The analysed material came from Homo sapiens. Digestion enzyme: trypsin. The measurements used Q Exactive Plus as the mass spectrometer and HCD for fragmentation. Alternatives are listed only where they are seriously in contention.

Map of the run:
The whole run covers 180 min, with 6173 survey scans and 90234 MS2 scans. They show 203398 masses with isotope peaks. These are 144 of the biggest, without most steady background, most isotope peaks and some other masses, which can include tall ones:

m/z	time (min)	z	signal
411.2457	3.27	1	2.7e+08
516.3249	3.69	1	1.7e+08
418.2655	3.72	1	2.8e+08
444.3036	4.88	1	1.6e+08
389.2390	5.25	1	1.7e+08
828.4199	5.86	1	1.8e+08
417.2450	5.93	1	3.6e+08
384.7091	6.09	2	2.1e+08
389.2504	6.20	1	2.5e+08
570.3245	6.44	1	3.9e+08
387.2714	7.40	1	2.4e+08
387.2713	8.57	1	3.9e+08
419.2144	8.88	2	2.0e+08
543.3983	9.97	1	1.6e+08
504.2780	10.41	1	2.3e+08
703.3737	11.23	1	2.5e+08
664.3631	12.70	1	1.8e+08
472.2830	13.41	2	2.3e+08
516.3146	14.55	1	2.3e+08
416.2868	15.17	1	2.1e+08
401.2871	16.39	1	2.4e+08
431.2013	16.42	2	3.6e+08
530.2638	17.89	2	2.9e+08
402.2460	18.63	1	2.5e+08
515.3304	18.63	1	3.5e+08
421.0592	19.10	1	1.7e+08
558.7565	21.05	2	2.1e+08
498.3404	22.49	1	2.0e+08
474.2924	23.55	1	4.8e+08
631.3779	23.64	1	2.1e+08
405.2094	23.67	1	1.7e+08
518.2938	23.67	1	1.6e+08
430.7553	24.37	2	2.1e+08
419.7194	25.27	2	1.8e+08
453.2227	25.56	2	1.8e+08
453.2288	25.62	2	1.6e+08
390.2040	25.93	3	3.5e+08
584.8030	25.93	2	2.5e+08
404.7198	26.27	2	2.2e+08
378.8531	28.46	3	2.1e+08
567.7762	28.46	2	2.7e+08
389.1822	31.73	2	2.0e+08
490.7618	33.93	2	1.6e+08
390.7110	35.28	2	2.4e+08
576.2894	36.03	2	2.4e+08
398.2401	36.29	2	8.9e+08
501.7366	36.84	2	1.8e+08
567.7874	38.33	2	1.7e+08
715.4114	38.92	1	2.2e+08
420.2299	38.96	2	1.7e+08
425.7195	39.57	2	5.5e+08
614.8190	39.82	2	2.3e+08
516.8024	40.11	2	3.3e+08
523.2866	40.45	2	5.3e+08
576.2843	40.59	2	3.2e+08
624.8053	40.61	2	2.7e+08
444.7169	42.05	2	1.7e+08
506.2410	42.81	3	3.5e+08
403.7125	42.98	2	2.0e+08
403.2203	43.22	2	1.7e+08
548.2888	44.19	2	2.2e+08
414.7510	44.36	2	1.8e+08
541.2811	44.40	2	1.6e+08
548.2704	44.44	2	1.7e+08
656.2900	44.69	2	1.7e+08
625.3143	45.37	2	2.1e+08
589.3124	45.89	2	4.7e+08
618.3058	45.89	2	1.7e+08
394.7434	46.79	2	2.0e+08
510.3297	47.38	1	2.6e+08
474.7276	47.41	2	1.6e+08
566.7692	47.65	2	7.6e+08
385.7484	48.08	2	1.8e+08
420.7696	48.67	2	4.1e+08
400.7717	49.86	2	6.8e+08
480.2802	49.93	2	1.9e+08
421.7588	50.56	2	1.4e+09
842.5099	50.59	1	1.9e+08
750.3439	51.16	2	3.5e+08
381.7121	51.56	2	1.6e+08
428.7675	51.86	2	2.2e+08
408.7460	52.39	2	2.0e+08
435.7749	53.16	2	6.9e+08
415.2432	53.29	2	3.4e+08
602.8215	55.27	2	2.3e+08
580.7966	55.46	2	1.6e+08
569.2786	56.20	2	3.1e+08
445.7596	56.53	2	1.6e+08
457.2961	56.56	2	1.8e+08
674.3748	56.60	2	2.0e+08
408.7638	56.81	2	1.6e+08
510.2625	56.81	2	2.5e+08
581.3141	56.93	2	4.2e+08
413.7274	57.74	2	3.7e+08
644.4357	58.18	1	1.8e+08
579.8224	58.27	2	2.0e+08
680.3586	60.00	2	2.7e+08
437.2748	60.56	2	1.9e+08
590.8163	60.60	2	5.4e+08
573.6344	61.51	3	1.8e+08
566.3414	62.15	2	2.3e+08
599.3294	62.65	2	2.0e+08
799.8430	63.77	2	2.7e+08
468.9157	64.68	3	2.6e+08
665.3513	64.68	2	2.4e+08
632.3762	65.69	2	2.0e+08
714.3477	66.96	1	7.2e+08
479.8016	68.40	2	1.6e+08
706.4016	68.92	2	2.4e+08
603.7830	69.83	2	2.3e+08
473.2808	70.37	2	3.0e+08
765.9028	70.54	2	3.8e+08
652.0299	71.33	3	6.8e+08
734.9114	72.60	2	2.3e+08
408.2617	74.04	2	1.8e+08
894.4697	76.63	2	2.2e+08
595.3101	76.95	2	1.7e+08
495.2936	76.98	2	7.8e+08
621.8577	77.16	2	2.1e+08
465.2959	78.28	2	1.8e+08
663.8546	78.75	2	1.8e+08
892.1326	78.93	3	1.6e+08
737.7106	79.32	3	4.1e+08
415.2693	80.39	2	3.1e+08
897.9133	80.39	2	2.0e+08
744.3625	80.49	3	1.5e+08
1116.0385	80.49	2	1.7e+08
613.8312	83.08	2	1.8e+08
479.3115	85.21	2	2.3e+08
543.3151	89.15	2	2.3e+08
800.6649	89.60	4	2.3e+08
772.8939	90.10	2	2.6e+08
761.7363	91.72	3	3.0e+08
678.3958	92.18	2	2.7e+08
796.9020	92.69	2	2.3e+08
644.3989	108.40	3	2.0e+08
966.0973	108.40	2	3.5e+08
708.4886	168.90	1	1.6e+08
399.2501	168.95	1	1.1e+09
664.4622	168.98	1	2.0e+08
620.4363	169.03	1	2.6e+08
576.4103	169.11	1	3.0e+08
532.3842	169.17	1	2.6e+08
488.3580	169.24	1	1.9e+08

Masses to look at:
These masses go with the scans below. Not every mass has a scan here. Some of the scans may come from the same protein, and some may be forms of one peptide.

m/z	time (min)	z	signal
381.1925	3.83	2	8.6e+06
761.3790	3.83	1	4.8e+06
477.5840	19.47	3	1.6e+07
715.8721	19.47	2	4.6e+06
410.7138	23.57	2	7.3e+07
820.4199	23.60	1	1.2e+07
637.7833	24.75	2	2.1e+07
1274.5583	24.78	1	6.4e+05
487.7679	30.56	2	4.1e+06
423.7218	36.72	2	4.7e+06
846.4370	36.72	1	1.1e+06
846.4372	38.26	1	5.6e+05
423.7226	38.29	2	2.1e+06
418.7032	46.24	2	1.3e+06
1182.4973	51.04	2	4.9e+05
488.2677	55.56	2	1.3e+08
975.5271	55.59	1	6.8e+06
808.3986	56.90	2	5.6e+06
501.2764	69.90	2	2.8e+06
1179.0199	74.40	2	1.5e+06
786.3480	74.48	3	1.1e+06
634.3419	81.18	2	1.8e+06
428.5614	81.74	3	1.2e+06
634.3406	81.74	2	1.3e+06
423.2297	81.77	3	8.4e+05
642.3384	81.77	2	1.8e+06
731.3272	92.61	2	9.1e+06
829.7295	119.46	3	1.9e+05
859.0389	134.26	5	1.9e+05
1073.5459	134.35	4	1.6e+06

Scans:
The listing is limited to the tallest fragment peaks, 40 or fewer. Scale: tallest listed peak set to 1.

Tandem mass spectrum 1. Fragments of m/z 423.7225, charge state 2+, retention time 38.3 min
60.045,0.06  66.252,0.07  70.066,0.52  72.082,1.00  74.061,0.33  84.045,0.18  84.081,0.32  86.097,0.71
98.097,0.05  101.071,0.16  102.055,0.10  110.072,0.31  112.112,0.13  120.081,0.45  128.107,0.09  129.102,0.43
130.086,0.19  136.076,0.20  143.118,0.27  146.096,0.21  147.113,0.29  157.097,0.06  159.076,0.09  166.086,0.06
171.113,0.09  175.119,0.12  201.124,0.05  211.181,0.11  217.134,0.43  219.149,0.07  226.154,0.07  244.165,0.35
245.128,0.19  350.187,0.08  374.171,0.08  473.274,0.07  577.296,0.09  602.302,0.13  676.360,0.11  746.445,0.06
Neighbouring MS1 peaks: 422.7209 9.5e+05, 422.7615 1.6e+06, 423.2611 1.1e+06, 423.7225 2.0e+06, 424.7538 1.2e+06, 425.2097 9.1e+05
Ranked matches:
1. [Delta:H(2)C(2)]-FAETQPK [85%]
Protein: Elongation factor 1-gamma (EEF1G, P26641)
Assigned peaks: 70.066: imm. P, 74.061: imm. T, 84.045: imm. E-H2O, 84.081: imm. K-NH3, 101.071: imm. Q, 102.055: imm. E, 120.081: imm. F, 129.102: y1-H2O, 130.086: y1-NH3, 146.096: a1, 147.113: y1, 217.134: a2, 226.154: y2-H2O, 244.165: y2, 245.128: b2, 374.171: b3, 473.274: y4

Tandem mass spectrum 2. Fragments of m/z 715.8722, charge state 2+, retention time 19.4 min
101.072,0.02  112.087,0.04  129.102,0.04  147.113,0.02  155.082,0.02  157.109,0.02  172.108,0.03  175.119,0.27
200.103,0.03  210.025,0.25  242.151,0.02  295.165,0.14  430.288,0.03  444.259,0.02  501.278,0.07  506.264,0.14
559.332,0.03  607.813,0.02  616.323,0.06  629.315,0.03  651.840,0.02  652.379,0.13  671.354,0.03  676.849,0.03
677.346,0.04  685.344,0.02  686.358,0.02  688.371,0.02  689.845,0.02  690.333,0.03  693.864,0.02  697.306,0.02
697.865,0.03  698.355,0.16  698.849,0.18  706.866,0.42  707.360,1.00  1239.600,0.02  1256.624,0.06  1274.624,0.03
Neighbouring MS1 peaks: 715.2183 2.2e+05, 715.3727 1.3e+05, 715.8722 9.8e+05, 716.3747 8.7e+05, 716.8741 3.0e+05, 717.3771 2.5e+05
Ranked matches:
1. QATENAKEEVRR [99%]
Protein: Elongation factor 1-gamma (EEF1G, P26641)
Assigned peaks: 101.072: a1, 112.087: imm. R-NH3, 157.109: y1-H2O, 172.108: a2, 175.119: y1, 200.103: b2, 430.288: y3, 444.259: y7^2, 501.278: y8^2, 559.332: y4, 607.813: y10-NH3^2, 616.323: y10^2, 651.840: y11^2, 671.354: y5-NH3, 688.371: y5, 706.866: parent-H2O^2, 707.360: parent-NH3^2, 1239.600: b11-NH3, 1256.624: b11

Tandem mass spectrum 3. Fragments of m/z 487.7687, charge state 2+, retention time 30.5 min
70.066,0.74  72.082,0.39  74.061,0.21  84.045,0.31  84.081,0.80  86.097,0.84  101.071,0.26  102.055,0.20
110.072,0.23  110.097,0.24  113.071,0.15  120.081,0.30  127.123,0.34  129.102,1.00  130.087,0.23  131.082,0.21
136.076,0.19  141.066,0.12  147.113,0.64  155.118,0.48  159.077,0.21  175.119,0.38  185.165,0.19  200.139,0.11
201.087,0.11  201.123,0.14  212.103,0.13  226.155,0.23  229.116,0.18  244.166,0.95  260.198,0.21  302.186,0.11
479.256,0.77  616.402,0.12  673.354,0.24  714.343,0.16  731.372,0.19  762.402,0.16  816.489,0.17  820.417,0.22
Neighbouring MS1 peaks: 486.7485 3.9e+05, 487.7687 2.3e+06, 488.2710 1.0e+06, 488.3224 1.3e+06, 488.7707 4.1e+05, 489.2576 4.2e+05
Ranked matches:
1. [Delta:H(2)C(2)]-KFAETQPK [90%]
Protein: Elongation factor 1-gamma (EEF1G, P26641)
Assigned peaks: 70.066: imm. P, 74.061: imm. T, 84.045: imm. E-H2O, 84.081: imm. K-NH3, 101.071: imm. Q, 102.055: imm. E, 120.081: imm. F, 127.123: a1, 129.102: y1-H2O, 130.087: y1-NH3, 147.113: y1, 155.118: b1, 201.087: internal AE, 226.155: y2-H2O, 244.166: y2, 302.186: b2, 479.256: parent-NH3^2, 673.354: y6, 714.343: b6-NH3, 731.372: b6, 820.417: y7

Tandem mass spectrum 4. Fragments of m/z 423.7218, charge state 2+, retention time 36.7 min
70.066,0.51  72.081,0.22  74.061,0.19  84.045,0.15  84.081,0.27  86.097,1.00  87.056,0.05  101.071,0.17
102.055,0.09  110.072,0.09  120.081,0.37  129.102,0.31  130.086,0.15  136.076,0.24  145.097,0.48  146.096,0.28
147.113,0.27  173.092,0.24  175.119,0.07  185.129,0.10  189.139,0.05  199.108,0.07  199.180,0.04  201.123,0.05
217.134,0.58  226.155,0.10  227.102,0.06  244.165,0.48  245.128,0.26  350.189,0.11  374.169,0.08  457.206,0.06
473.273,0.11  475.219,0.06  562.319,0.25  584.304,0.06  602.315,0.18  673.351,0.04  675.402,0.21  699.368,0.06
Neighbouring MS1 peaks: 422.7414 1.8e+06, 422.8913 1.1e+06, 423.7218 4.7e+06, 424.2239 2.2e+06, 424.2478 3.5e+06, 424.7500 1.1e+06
Same precursor as scan 1, but 2 min earlier. Recurring here: that scan's b2, b3, y1, y2 and y4.
Ranked matches:
1. [Delta:H(2)C(2)]-FAETQPK [85%]
Protein: Elongation factor 1-gamma (EEF1G, P26641)
Assigned peaks: 70.066: imm. P, 74.061: imm. T, 84.045: imm. E-H2O, 84.081: imm. K-NH3, 101.071: imm. Q, 102.055: imm. E, 120.081: imm. F, 129.102: y1-H2O, 130.086: y1-NH3, 146.096: a1, 147.113: y1, 217.134: a2, 226.155: y2-H2O, 244.165: y2, 245.128: b2, 374.169: b3, 457.206: b4-H2O, 473.273: y4, 475.219: b4, 584.304: y5-H2O, 602.315: y5, 673.351: y6

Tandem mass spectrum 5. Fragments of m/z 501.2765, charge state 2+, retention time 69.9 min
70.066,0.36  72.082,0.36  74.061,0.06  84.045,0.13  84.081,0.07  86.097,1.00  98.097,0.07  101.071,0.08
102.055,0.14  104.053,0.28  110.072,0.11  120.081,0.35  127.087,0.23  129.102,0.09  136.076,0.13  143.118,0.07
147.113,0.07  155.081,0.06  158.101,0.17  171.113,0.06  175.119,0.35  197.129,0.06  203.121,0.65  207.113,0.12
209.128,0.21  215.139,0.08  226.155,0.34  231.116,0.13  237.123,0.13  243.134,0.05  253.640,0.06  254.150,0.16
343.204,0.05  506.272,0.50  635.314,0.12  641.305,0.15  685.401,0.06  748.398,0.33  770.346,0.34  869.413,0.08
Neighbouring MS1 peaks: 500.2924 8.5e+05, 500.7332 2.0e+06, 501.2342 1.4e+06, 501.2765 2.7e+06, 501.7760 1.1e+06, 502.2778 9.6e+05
Ranked matches:
1. [Delta:H(2)C(2)]-QVLEPSFR [85%]
Protein: Elongation factor 1-gamma (EEF1G, P26641)
Assigned peaks: 70.066: imm. P, 72.082: imm. V, 84.045: imm. E-H2O, 86.097: imm. L/I, 101.071: imm. Q, 102.055: imm. E, 120.081: imm. F, 127.087: a1, 155.081: b1, 175.119: y1, 215.139: internal LE-CO, 226.155: a2, 237.123: b2-NH3, 243.134: internal LE, 253.640: y4^2, 254.150: b2, 506.272: y4, 635.314: y5, 748.398: y6

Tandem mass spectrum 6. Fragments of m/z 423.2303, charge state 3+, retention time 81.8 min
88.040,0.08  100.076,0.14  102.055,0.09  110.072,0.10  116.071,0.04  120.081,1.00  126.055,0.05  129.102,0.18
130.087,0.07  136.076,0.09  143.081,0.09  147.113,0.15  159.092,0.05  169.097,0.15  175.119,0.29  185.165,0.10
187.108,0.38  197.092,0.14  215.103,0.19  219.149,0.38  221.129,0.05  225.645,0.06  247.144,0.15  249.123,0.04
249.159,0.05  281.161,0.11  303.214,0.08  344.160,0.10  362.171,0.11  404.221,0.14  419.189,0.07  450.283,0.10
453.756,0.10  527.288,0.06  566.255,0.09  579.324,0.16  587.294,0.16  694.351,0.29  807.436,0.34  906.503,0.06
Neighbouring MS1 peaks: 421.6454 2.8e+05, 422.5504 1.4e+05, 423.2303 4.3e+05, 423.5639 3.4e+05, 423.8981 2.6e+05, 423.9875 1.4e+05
Ranked matches:
1. [Delta:H(2)C(2)]-STFVLDEFKR [85%]
Protein: Elongation factor 1-gamma (EEF1G, P26641)
Assigned peaks: 88.040: imm. D, 102.055: imm. E, 120.081: imm. F, 175.119: y1, 187.108: a2, 197.092: b2-H2O, 215.103: b2, 219.149: internal FV-CO, 221.129: internal TF-CO, 225.645: y3^2, 247.144: internal FV, 249.123: internal TF, 281.161: y4-H2O^2, 303.214: y2, 344.160: b3-H2O, 362.171: b3, 404.221: y6^2, 450.283: y3, 453.756: y7^2, 527.288: y8^2, 579.324: y4, 694.351: y5, 807.436: y6, 906.503: y7

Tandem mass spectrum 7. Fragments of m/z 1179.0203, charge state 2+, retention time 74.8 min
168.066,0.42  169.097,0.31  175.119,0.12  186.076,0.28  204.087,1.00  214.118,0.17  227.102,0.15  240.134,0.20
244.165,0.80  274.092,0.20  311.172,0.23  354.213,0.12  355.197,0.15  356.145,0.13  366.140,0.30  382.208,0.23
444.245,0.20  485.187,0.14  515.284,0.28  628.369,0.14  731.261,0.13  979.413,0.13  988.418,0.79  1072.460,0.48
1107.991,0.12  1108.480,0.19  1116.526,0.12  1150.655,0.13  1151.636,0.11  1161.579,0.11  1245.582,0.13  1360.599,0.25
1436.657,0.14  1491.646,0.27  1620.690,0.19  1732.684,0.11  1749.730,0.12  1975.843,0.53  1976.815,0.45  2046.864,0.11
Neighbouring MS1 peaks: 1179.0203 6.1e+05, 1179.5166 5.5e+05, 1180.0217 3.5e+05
Ranked matches:
1. AAAPAPEEEMDEC[Carbamidomethyl]EQALAAEPK [99%]
Protein: Elongation factor 1-gamma (EEF1G, P26641)
Assigned peaks: 169.097: internal AP, 214.118: b3, 227.102: internal PE, 240.134: internal AAP, 244.165: y2, 311.172: b4, 354.213: a5, 355.197: y3-H2O, 356.145: internal PEE, 382.208: b5, 444.245: y4, 485.187: internal PEEE, 515.284: y5, 628.369: y6, 979.413: b10-H2O, 988.418: y17^2, 1072.460: y19^2, 1107.991: y20^2, 1116.526: y10, 1245.582: y11, 1360.599: y12, 1491.646: y13, 1620.690: y14, 1749.730: y15, 1975.843: y17, 2046.864: y18

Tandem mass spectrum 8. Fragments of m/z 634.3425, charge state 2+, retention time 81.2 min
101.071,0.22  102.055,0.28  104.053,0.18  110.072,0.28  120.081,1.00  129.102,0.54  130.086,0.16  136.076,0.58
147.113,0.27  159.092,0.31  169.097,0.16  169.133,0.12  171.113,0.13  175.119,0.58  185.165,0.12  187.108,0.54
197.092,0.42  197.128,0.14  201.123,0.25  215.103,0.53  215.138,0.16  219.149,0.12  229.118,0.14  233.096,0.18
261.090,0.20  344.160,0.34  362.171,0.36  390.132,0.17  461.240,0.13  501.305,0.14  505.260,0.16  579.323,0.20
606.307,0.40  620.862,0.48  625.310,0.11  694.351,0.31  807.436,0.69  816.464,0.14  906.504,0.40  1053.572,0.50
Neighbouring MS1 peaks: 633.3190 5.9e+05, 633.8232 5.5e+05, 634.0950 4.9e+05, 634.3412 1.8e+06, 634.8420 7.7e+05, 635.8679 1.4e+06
The same neutral mass as scan 6, in a different charge state. The peaks in common include that scan's b2, b3, y1, y4, y5, y6 and y7.
Ranked matches:
1. [Delta:H(2)C(2)]-STFVLDEFKR [85%]
Protein: Elongation factor 1-gamma (EEF1G, P26641)
Assigned peaks: 102.055: imm. E, 120.081: imm. F, 175.119: y1, 187.108: a2, 197.092: b2-H2O, 201.123: internal LD-CO, 215.103: b2, 229.118: internal LD, 344.160: b3-H2O, 362.171: b3, 461.240: b4, 579.323: y4, 694.351: y5, 807.436: y6, 906.504: y7, 1053.572: y8

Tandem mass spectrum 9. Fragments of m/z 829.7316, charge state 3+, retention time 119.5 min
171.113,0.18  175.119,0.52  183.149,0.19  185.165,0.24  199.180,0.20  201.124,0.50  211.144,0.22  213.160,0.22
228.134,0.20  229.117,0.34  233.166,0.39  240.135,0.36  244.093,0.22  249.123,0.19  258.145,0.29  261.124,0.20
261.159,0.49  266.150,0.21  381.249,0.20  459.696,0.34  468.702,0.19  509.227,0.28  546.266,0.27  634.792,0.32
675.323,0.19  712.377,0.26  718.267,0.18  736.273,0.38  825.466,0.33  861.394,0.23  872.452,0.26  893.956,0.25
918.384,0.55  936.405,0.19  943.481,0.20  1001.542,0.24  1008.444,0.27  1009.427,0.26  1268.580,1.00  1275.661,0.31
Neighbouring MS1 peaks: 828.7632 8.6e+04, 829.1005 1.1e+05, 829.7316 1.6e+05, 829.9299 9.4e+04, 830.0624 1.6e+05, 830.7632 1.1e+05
Ranked matches:
1. [Delta:H(2)C(2)]-YSNEDTLSVALPYFWEHFDK [35%]
Protein: Elongation factor 1-gamma (EEF1G, P26641), if the peptide is right
Assigned peaks: 240.135: internal SVA-H2O, 249.123: a2, 258.145: internal SVA, 381.249: internal VALP, 546.266: y4, 634.792: y9^2, 675.323: y5, 718.267: b6-H2O, 736.273: b6, 861.394: y6, 918.384: b8-H2O, 936.405: b8, 1008.444: y7, 1268.580: y9

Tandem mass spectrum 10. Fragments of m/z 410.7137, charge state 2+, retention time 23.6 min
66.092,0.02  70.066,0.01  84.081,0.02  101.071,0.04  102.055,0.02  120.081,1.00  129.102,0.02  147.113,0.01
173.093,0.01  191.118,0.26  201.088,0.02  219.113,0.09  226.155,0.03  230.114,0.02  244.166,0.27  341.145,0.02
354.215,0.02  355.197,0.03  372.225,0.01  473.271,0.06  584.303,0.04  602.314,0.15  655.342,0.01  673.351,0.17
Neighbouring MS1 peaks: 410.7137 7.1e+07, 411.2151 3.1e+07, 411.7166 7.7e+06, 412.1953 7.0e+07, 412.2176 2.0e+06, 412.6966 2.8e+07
Compared with scan 4, this peptide measures about 26.02 Da lighter. The peaks in common include scan 4's y1, y2, y4, y5 and y6. Moved by the same mass: scan 4's b2 to 219.113.
Ranked matches:
1. FAETQPK [99%]
Protein: Elongation factor 1-gamma (EEF1G, P26641)
Assigned peaks: 70.066: imm. P, 84.081: imm. K-NH3, 101.071: imm. Q, 102.055: imm. E, 120.081: imm. F, 129.102: y1-H2O, 147.113: y1, 173.093: internal AE-CO, 191.118: a2, 201.088: internal AE, 219.113: b2, 226.155: y2-H2O, 230.114: internal TQ, 244.166: y2, 354.215: y3-H2O, 355.197: y3-NH3, 372.225: y3, 473.271: y4, 584.303: y5-H2O, 602.314: y5, 655.342: y6-H2O, 673.351: y6

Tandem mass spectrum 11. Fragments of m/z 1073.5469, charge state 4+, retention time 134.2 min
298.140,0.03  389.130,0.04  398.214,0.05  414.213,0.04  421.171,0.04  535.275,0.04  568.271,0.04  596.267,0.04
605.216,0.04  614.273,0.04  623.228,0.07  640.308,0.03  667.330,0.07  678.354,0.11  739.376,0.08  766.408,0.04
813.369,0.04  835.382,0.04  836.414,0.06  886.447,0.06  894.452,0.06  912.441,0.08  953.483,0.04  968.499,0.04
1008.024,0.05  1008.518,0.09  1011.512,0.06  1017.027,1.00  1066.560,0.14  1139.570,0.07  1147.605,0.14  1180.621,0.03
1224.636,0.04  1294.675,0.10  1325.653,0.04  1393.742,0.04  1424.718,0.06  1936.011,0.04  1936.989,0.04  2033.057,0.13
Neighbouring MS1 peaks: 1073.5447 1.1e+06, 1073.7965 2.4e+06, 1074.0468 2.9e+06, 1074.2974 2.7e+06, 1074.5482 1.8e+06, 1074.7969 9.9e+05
Ranked matches:
1. GSTPEAAAQVVQWVSFADSDIVPPASTWVFPTLGIMHHNK [90%]
Protein: Elongation factor 1-gamma (EEF1G, P26641)
Assigned peaks: 298.140: internal PEA, 389.130: internal ADSD, 398.214: y3, 414.213: internal VQW, 421.171: internal SFAD, 535.275: y4, 568.271: internal PEAAAQ, 596.267: b7-H2O, 614.273: b7, 640.308: internal PPASTW, 678.354: y18^3, 813.369: b9, 836.414: y7, 912.441: b10, 968.499: y17^2, 1008.024: y18-H2O^2, 1008.518: y18-NH3^2, 1011.512: b11, 1017.027: y18^2, 1066.560: y19^2, 1139.570: b12, 1147.605: y10, 1180.621: y21^2, 1294.675: y11, 1325.653: b13, 1393.742: y12, 1424.718: b14, 2033.057: y18

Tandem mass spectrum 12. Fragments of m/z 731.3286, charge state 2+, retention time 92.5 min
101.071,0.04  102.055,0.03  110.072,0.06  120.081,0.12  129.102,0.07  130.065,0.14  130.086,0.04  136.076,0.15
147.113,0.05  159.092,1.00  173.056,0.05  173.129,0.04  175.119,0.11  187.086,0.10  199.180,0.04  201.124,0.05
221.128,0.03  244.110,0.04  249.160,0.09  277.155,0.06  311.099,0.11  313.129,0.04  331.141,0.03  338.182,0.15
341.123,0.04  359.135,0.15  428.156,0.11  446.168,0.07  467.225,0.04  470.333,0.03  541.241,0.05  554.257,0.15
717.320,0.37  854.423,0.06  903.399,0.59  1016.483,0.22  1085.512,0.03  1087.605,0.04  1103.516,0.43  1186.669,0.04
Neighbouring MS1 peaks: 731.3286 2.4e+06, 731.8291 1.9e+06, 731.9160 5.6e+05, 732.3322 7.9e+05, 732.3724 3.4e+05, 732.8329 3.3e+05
Ranked matches:
1. DGWSLWYSEYR [99%]
Protein: Elongation factor 1-gamma (EEF1G, P26641)
Assigned peaks: 102.055: imm. E, 136.076: imm. Y, 159.092: imm. W, 173.056: b2, 173.129: internal SL-CO, 175.119: y1, 201.124: internal SL, 244.110: internal GW, 331.141: a3, 338.182: y2, 341.123: b3-H2O, 359.135: b3, 428.156: b4-H2O, 446.168: b4, 467.225: y3, 541.241: b5-H2O, 554.257: y4, 717.320: y5, 903.399: y6, 1016.483: y7, 1085.512: y8-H2O, 1103.516: y8

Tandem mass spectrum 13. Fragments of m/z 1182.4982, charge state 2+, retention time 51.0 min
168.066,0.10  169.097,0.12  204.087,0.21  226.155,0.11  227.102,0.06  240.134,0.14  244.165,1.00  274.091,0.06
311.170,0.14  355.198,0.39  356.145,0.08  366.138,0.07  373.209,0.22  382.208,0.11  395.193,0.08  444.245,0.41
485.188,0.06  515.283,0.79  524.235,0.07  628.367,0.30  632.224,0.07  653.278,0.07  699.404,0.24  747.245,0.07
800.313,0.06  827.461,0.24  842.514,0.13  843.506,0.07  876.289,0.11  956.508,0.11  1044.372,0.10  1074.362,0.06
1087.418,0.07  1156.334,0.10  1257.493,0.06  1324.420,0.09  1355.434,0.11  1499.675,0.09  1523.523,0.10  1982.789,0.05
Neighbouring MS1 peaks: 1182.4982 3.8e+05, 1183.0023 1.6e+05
Against scan 7, the neutral mass is about 6.96 Da heavier. The peaks in common include that scan's b4, b5, y2, y4, y5 and y6. Moved by the same mass: scan 7's y17 to 1982.789.
Ranked matches:
1. AAAPAPEEEM[Oxidation]DEC[Trioxidation]EQALAAEPK [85%]
Protein: Elongation factor 1-gamma (EEF1G, P26641)
Assigned peaks: 169.097: internal AP, 226.155: y2-H2O, 227.102: internal PE, 240.134: internal AAP, 244.165: y2, 311.170: b4, 355.198: y3-H2O, 356.145: internal PEE, 373.209: y3, 382.208: b5, 395.193: internal PAPE, 444.245: y4, 485.188: internal PEEE, 515.283: y5, 524.235: internal PAPEE, 628.367: y6, 632.224: internal PEEEM[Oxidation], 653.278: internal PAPEEE, 699.404: y7, 747.245: internal PEEEM[Oxidation]D, 827.461: y8, 956.508: y9, 1257.493: b12, 1982.789: y17

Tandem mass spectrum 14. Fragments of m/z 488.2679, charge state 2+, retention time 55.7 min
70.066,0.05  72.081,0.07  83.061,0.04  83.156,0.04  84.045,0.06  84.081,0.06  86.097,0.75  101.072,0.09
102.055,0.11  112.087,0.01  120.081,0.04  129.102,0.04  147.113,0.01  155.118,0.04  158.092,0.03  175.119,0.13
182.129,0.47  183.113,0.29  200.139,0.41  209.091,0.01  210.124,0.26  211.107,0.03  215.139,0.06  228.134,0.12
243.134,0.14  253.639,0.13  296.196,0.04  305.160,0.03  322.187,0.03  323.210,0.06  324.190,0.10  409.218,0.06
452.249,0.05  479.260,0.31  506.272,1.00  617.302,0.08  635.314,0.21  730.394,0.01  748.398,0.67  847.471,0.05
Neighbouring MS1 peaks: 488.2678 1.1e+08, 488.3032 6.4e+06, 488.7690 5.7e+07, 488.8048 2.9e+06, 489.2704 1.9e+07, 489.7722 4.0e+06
Compared with scan 5, this peptide measures about 26.02 Da lighter. The peaks in common include that scan's y1, y4, y4^2, y5 and y6. Moved by the same mass: scan 5's b2 to 228.134.
Ranked matches:
1. QVLEPSFR [99%]
Protein: Elongation factor 1-gamma (EEF1G, P26641)
Assigned peaks: 70.066: imm. P, 72.081: imm. V, 84.045: imm. E-H2O, 86.097: imm. L/I, 101.072: a1, 102.055: imm. E, 112.087: imm. R-NH3, 120.081: imm. F, 158.092: y1-NH3, 175.119: y1, 200.139: a2, 210.124: b2-H2O, 211.107: b2-NH3, 215.139: internal LE-CO, 228.134: b2, 243.134: internal LE, 253.639: y4^2, 305.160: y2-NH3, 322.187: y2, 323.210: b3-H2O, 324.190: b3-NH3, 409.218: y3, 452.249: b4-H2O, 479.260: parent-H2O^2, 506.272: y4, 617.302: y5-H2O, 635.314: y5, 730.394: y6-H2O, 748.398: y6, 847.471: y7

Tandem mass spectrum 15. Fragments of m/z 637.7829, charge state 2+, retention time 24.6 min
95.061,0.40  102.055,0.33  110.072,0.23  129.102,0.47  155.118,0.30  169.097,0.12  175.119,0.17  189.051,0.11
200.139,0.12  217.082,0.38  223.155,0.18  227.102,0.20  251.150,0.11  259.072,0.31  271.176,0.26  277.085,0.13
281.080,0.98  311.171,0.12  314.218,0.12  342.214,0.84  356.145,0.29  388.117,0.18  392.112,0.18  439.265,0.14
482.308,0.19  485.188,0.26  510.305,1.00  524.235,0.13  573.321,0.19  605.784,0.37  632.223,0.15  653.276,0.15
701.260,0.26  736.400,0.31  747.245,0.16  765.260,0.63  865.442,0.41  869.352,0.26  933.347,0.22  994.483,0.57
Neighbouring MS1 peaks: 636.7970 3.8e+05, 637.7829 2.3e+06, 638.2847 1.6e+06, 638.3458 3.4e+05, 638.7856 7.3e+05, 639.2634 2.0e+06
Ranked matches:
1. KAAAPAPEEEM[Oxidation]D [99%]
Protein: Elongation factor 1-gamma (EEF1G, P26641)
Assigned peaks: 102.055: imm. E, 169.097: internal AP, 200.139: b2, 217.082: y2-CH4SO, 227.102: internal PE, 259.072: internal EM[Oxidation]-H2O, 271.176: b3, 277.085: internal EM[Oxidation], 281.080: y2, 311.171: internal AAAP, 314.218: a4, 342.214: b4, 356.145: internal PEE, 392.112: y3-H2O, 439.265: b5, 482.308: a6, 485.188: internal PEEE, 510.305: b6, 524.235: internal PAPEE, 605.784: parent-CH4SO^2, 632.223: internal PEEEM[Oxidation], 653.276: internal PAPEEE, 701.260: y6-CH4SO, 736.400: b8, 747.245: y6-H2O, 765.260: y6, 865.442: b9, 869.352: y8-CH4SO, 933.347: y8, 994.483: b10

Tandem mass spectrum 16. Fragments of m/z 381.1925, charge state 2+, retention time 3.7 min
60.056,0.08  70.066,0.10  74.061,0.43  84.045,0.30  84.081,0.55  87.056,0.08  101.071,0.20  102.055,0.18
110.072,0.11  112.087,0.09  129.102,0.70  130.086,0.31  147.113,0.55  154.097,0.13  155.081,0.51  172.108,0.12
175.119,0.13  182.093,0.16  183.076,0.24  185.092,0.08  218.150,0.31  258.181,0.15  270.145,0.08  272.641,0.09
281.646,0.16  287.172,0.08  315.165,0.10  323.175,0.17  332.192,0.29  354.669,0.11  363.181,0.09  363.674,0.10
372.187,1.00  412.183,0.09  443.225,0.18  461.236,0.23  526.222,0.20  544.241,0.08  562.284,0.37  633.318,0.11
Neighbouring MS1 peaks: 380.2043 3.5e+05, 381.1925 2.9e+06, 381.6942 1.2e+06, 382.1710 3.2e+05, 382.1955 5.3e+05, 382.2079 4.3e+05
Ranked matches:
1. QATENAK [99%]
Protein: Elongation factor 1-gamma (EEF1G, P26641)
Assigned peaks: 74.061: imm. T, 84.045: imm. E-H2O, 84.081: imm. K-NH3, 87.056: imm. N, 101.071: a1, 102.055: imm. E, 129.102: y1-H2O, 130.086: y1-NH3, 147.113: y1, 172.108: a2, 182.093: b2-H2O, 183.076: b2-NH3, 218.150: y2, 272.641: y5-H2O^2, 281.646: y5^2, 315.165: y3-NH3, 332.192: y3, 372.187: parent-H2O^2, 412.183: b4-H2O, 443.225: y4-H2O, 461.236: y4, 526.222: b5-H2O, 544.241: b5, 562.284: y5, 633.318: y6

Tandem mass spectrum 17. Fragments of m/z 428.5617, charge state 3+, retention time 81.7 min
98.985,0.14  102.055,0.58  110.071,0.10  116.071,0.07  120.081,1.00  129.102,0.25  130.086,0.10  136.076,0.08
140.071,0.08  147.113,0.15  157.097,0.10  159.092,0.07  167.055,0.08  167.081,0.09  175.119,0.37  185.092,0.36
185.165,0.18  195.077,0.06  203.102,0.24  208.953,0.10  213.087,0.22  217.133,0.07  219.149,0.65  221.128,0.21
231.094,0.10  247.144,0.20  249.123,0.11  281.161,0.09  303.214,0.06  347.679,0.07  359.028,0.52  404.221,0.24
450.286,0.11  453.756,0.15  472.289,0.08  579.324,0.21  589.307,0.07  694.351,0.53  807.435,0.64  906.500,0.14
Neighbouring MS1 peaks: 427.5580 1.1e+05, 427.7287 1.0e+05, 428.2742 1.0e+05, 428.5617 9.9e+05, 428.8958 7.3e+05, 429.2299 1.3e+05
Compared with scan 8, this peptide measures about 15.99 Da heavier. Recurring here: scan 8's y1, y4, y5, y6 and y7. Shifted by that mass: that scan's b2 to 231.094.
Ranked matches:
1. [Acetyl]-STFVLDEFKR [85%]
Protein: Elongation factor 1-gamma (EEF1G, P26641)
Assigned peaks: 102.055: a1, 120.081: imm. F, 175.119: y1, 203.102: a2, 213.087: b2-H2O, 217.133: y3-NH3^2, 219.149: internal FV-CO, 221.128: internal TF-CO, 231.094: b2, 247.144: internal FV, 249.123: internal TF, 281.161: y4-H2O^2, 303.214: y2, 347.679: y5^2, 404.221: y6^2, 450.286: y3, 453.756: y7^2, 579.324: y4, 694.351: y5, 807.435: y6, 906.500: y7

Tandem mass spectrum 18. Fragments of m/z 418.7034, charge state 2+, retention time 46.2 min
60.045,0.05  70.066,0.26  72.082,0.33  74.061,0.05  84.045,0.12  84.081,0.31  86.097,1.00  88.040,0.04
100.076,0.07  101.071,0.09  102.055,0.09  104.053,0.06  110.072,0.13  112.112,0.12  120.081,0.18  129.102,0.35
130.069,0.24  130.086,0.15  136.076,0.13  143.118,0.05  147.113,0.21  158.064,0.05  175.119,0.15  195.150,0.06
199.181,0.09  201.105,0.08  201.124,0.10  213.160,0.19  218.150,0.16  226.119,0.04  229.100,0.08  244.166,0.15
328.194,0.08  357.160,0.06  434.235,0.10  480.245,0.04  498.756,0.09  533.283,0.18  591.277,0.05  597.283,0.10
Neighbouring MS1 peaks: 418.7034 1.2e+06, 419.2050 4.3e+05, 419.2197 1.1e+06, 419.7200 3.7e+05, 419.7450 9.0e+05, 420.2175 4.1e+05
Ranked matches:
1. [Delta:H(2)C(2)]-MAQFDAK [90%]
Protein: Elongation factor 1-gamma (EEF1G, P26641)
Assigned peaks: 84.045: imm. Q-NH3, 84.081: imm. K-NH3, 88.040: imm. D, 101.071: imm. Q, 104.053: imm. M, 120.081: imm. F, 129.102: y1-H2O, 130.069: a1, 130.086: y1-NH3, 147.113: y1, 158.064: b1, 201.105: a2, 201.124: y2-NH3, 218.150: y2, 229.100: b2, 357.160: b3, 480.245: y4, 591.277: y5-NH3

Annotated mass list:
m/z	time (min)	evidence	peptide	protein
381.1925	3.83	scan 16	QATENAK	EEF1G
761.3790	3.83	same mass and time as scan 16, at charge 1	QATENAK	EEF1G
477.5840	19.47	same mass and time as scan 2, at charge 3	QATENAKEEVRR	EEF1G
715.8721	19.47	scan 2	QATENAKEEVRR	EEF1G
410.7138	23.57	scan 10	FAETQPK	EEF1G
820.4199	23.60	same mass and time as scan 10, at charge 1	FAETQPK	EEF1G
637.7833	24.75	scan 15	KAAAPAPEEEM[Oxidation]D	EEF1G
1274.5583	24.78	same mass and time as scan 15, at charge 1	KAAAPAPEEEM[Oxidation]D	EEF1G
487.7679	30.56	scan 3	[Delta:H(2)C(2)]-KFAETQPK	EEF1G
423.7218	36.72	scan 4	[Delta:H(2)C(2)]-FAETQPK	EEF1G
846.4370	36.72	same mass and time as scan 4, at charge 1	[Delta:H(2)C(2)]-FAETQPK	EEF1G
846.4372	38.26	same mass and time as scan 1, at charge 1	[Delta:H(2)C(2)]-FAETQPK	EEF1G
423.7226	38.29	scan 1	[Delta:H(2)C(2)]-FAETQPK	EEF1G
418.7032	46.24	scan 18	[Delta:H(2)C(2)]-MAQFDAK	EEF1G
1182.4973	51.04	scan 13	AAAPAPEEEM[Oxidation]DEC[Trioxidation]EQALAAEPK	EEF1G
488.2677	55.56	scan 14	QVLEPSFR	EEF1G
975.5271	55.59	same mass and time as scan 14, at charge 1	QVLEPSFR	EEF1G
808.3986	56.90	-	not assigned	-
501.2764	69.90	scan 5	[Delta:H(2)C(2)]-QVLEPSFR	EEF1G
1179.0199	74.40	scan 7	AAAPAPEEEMDEC[Carbamidomethyl]EQALAAEPK	EEF1G
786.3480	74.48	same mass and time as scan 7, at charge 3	AAAPAPEEEMDEC[Carbamidomethyl]EQALAAEPK	EEF1G
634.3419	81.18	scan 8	[Delta:H(2)C(2)]-STFVLDEFKR	EEF1G
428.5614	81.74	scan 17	[Acetyl]-STFVLDEFKR	EEF1G
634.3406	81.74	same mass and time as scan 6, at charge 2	[Delta:H(2)C(2)]-STFVLDEFKR	EEF1G
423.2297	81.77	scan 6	[Delta:H(2)C(2)]-STFVLDEFKR	EEF1G
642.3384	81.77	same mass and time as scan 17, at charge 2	[Acetyl]-STFVLDEFKR	EEF1G
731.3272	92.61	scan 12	DGWSLWYSEYR	EEF1G
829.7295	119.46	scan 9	[Delta:H(2)C(2)]-YSNEDTLSVALPYFWEHFDK (only a guess)	EEF1G, if the peptide is right
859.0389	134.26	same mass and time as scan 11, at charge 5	GSTPEAAAQVVQWVSFADSDIVPPASTWVFPTLGIMHHNK	EEF1G
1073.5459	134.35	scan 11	GSTPEAAAQVVQWVSFADSDIVPPASTWVFPTLGIMHHNK	EEF1G

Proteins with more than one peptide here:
- Scans 1, 2, 3, 4, 5, 6, 7, 8, 10, 11, 12, 13, 14, 15, 16, 17 and 18: 11 peptides of Elongation factor 1-gamma (EEF1G, P26641). These scans cover residues 86-137, 174-181, 213-227, 253-275, 286-295 and 317-327 of its 437 residues. Scan 9 may belong here too.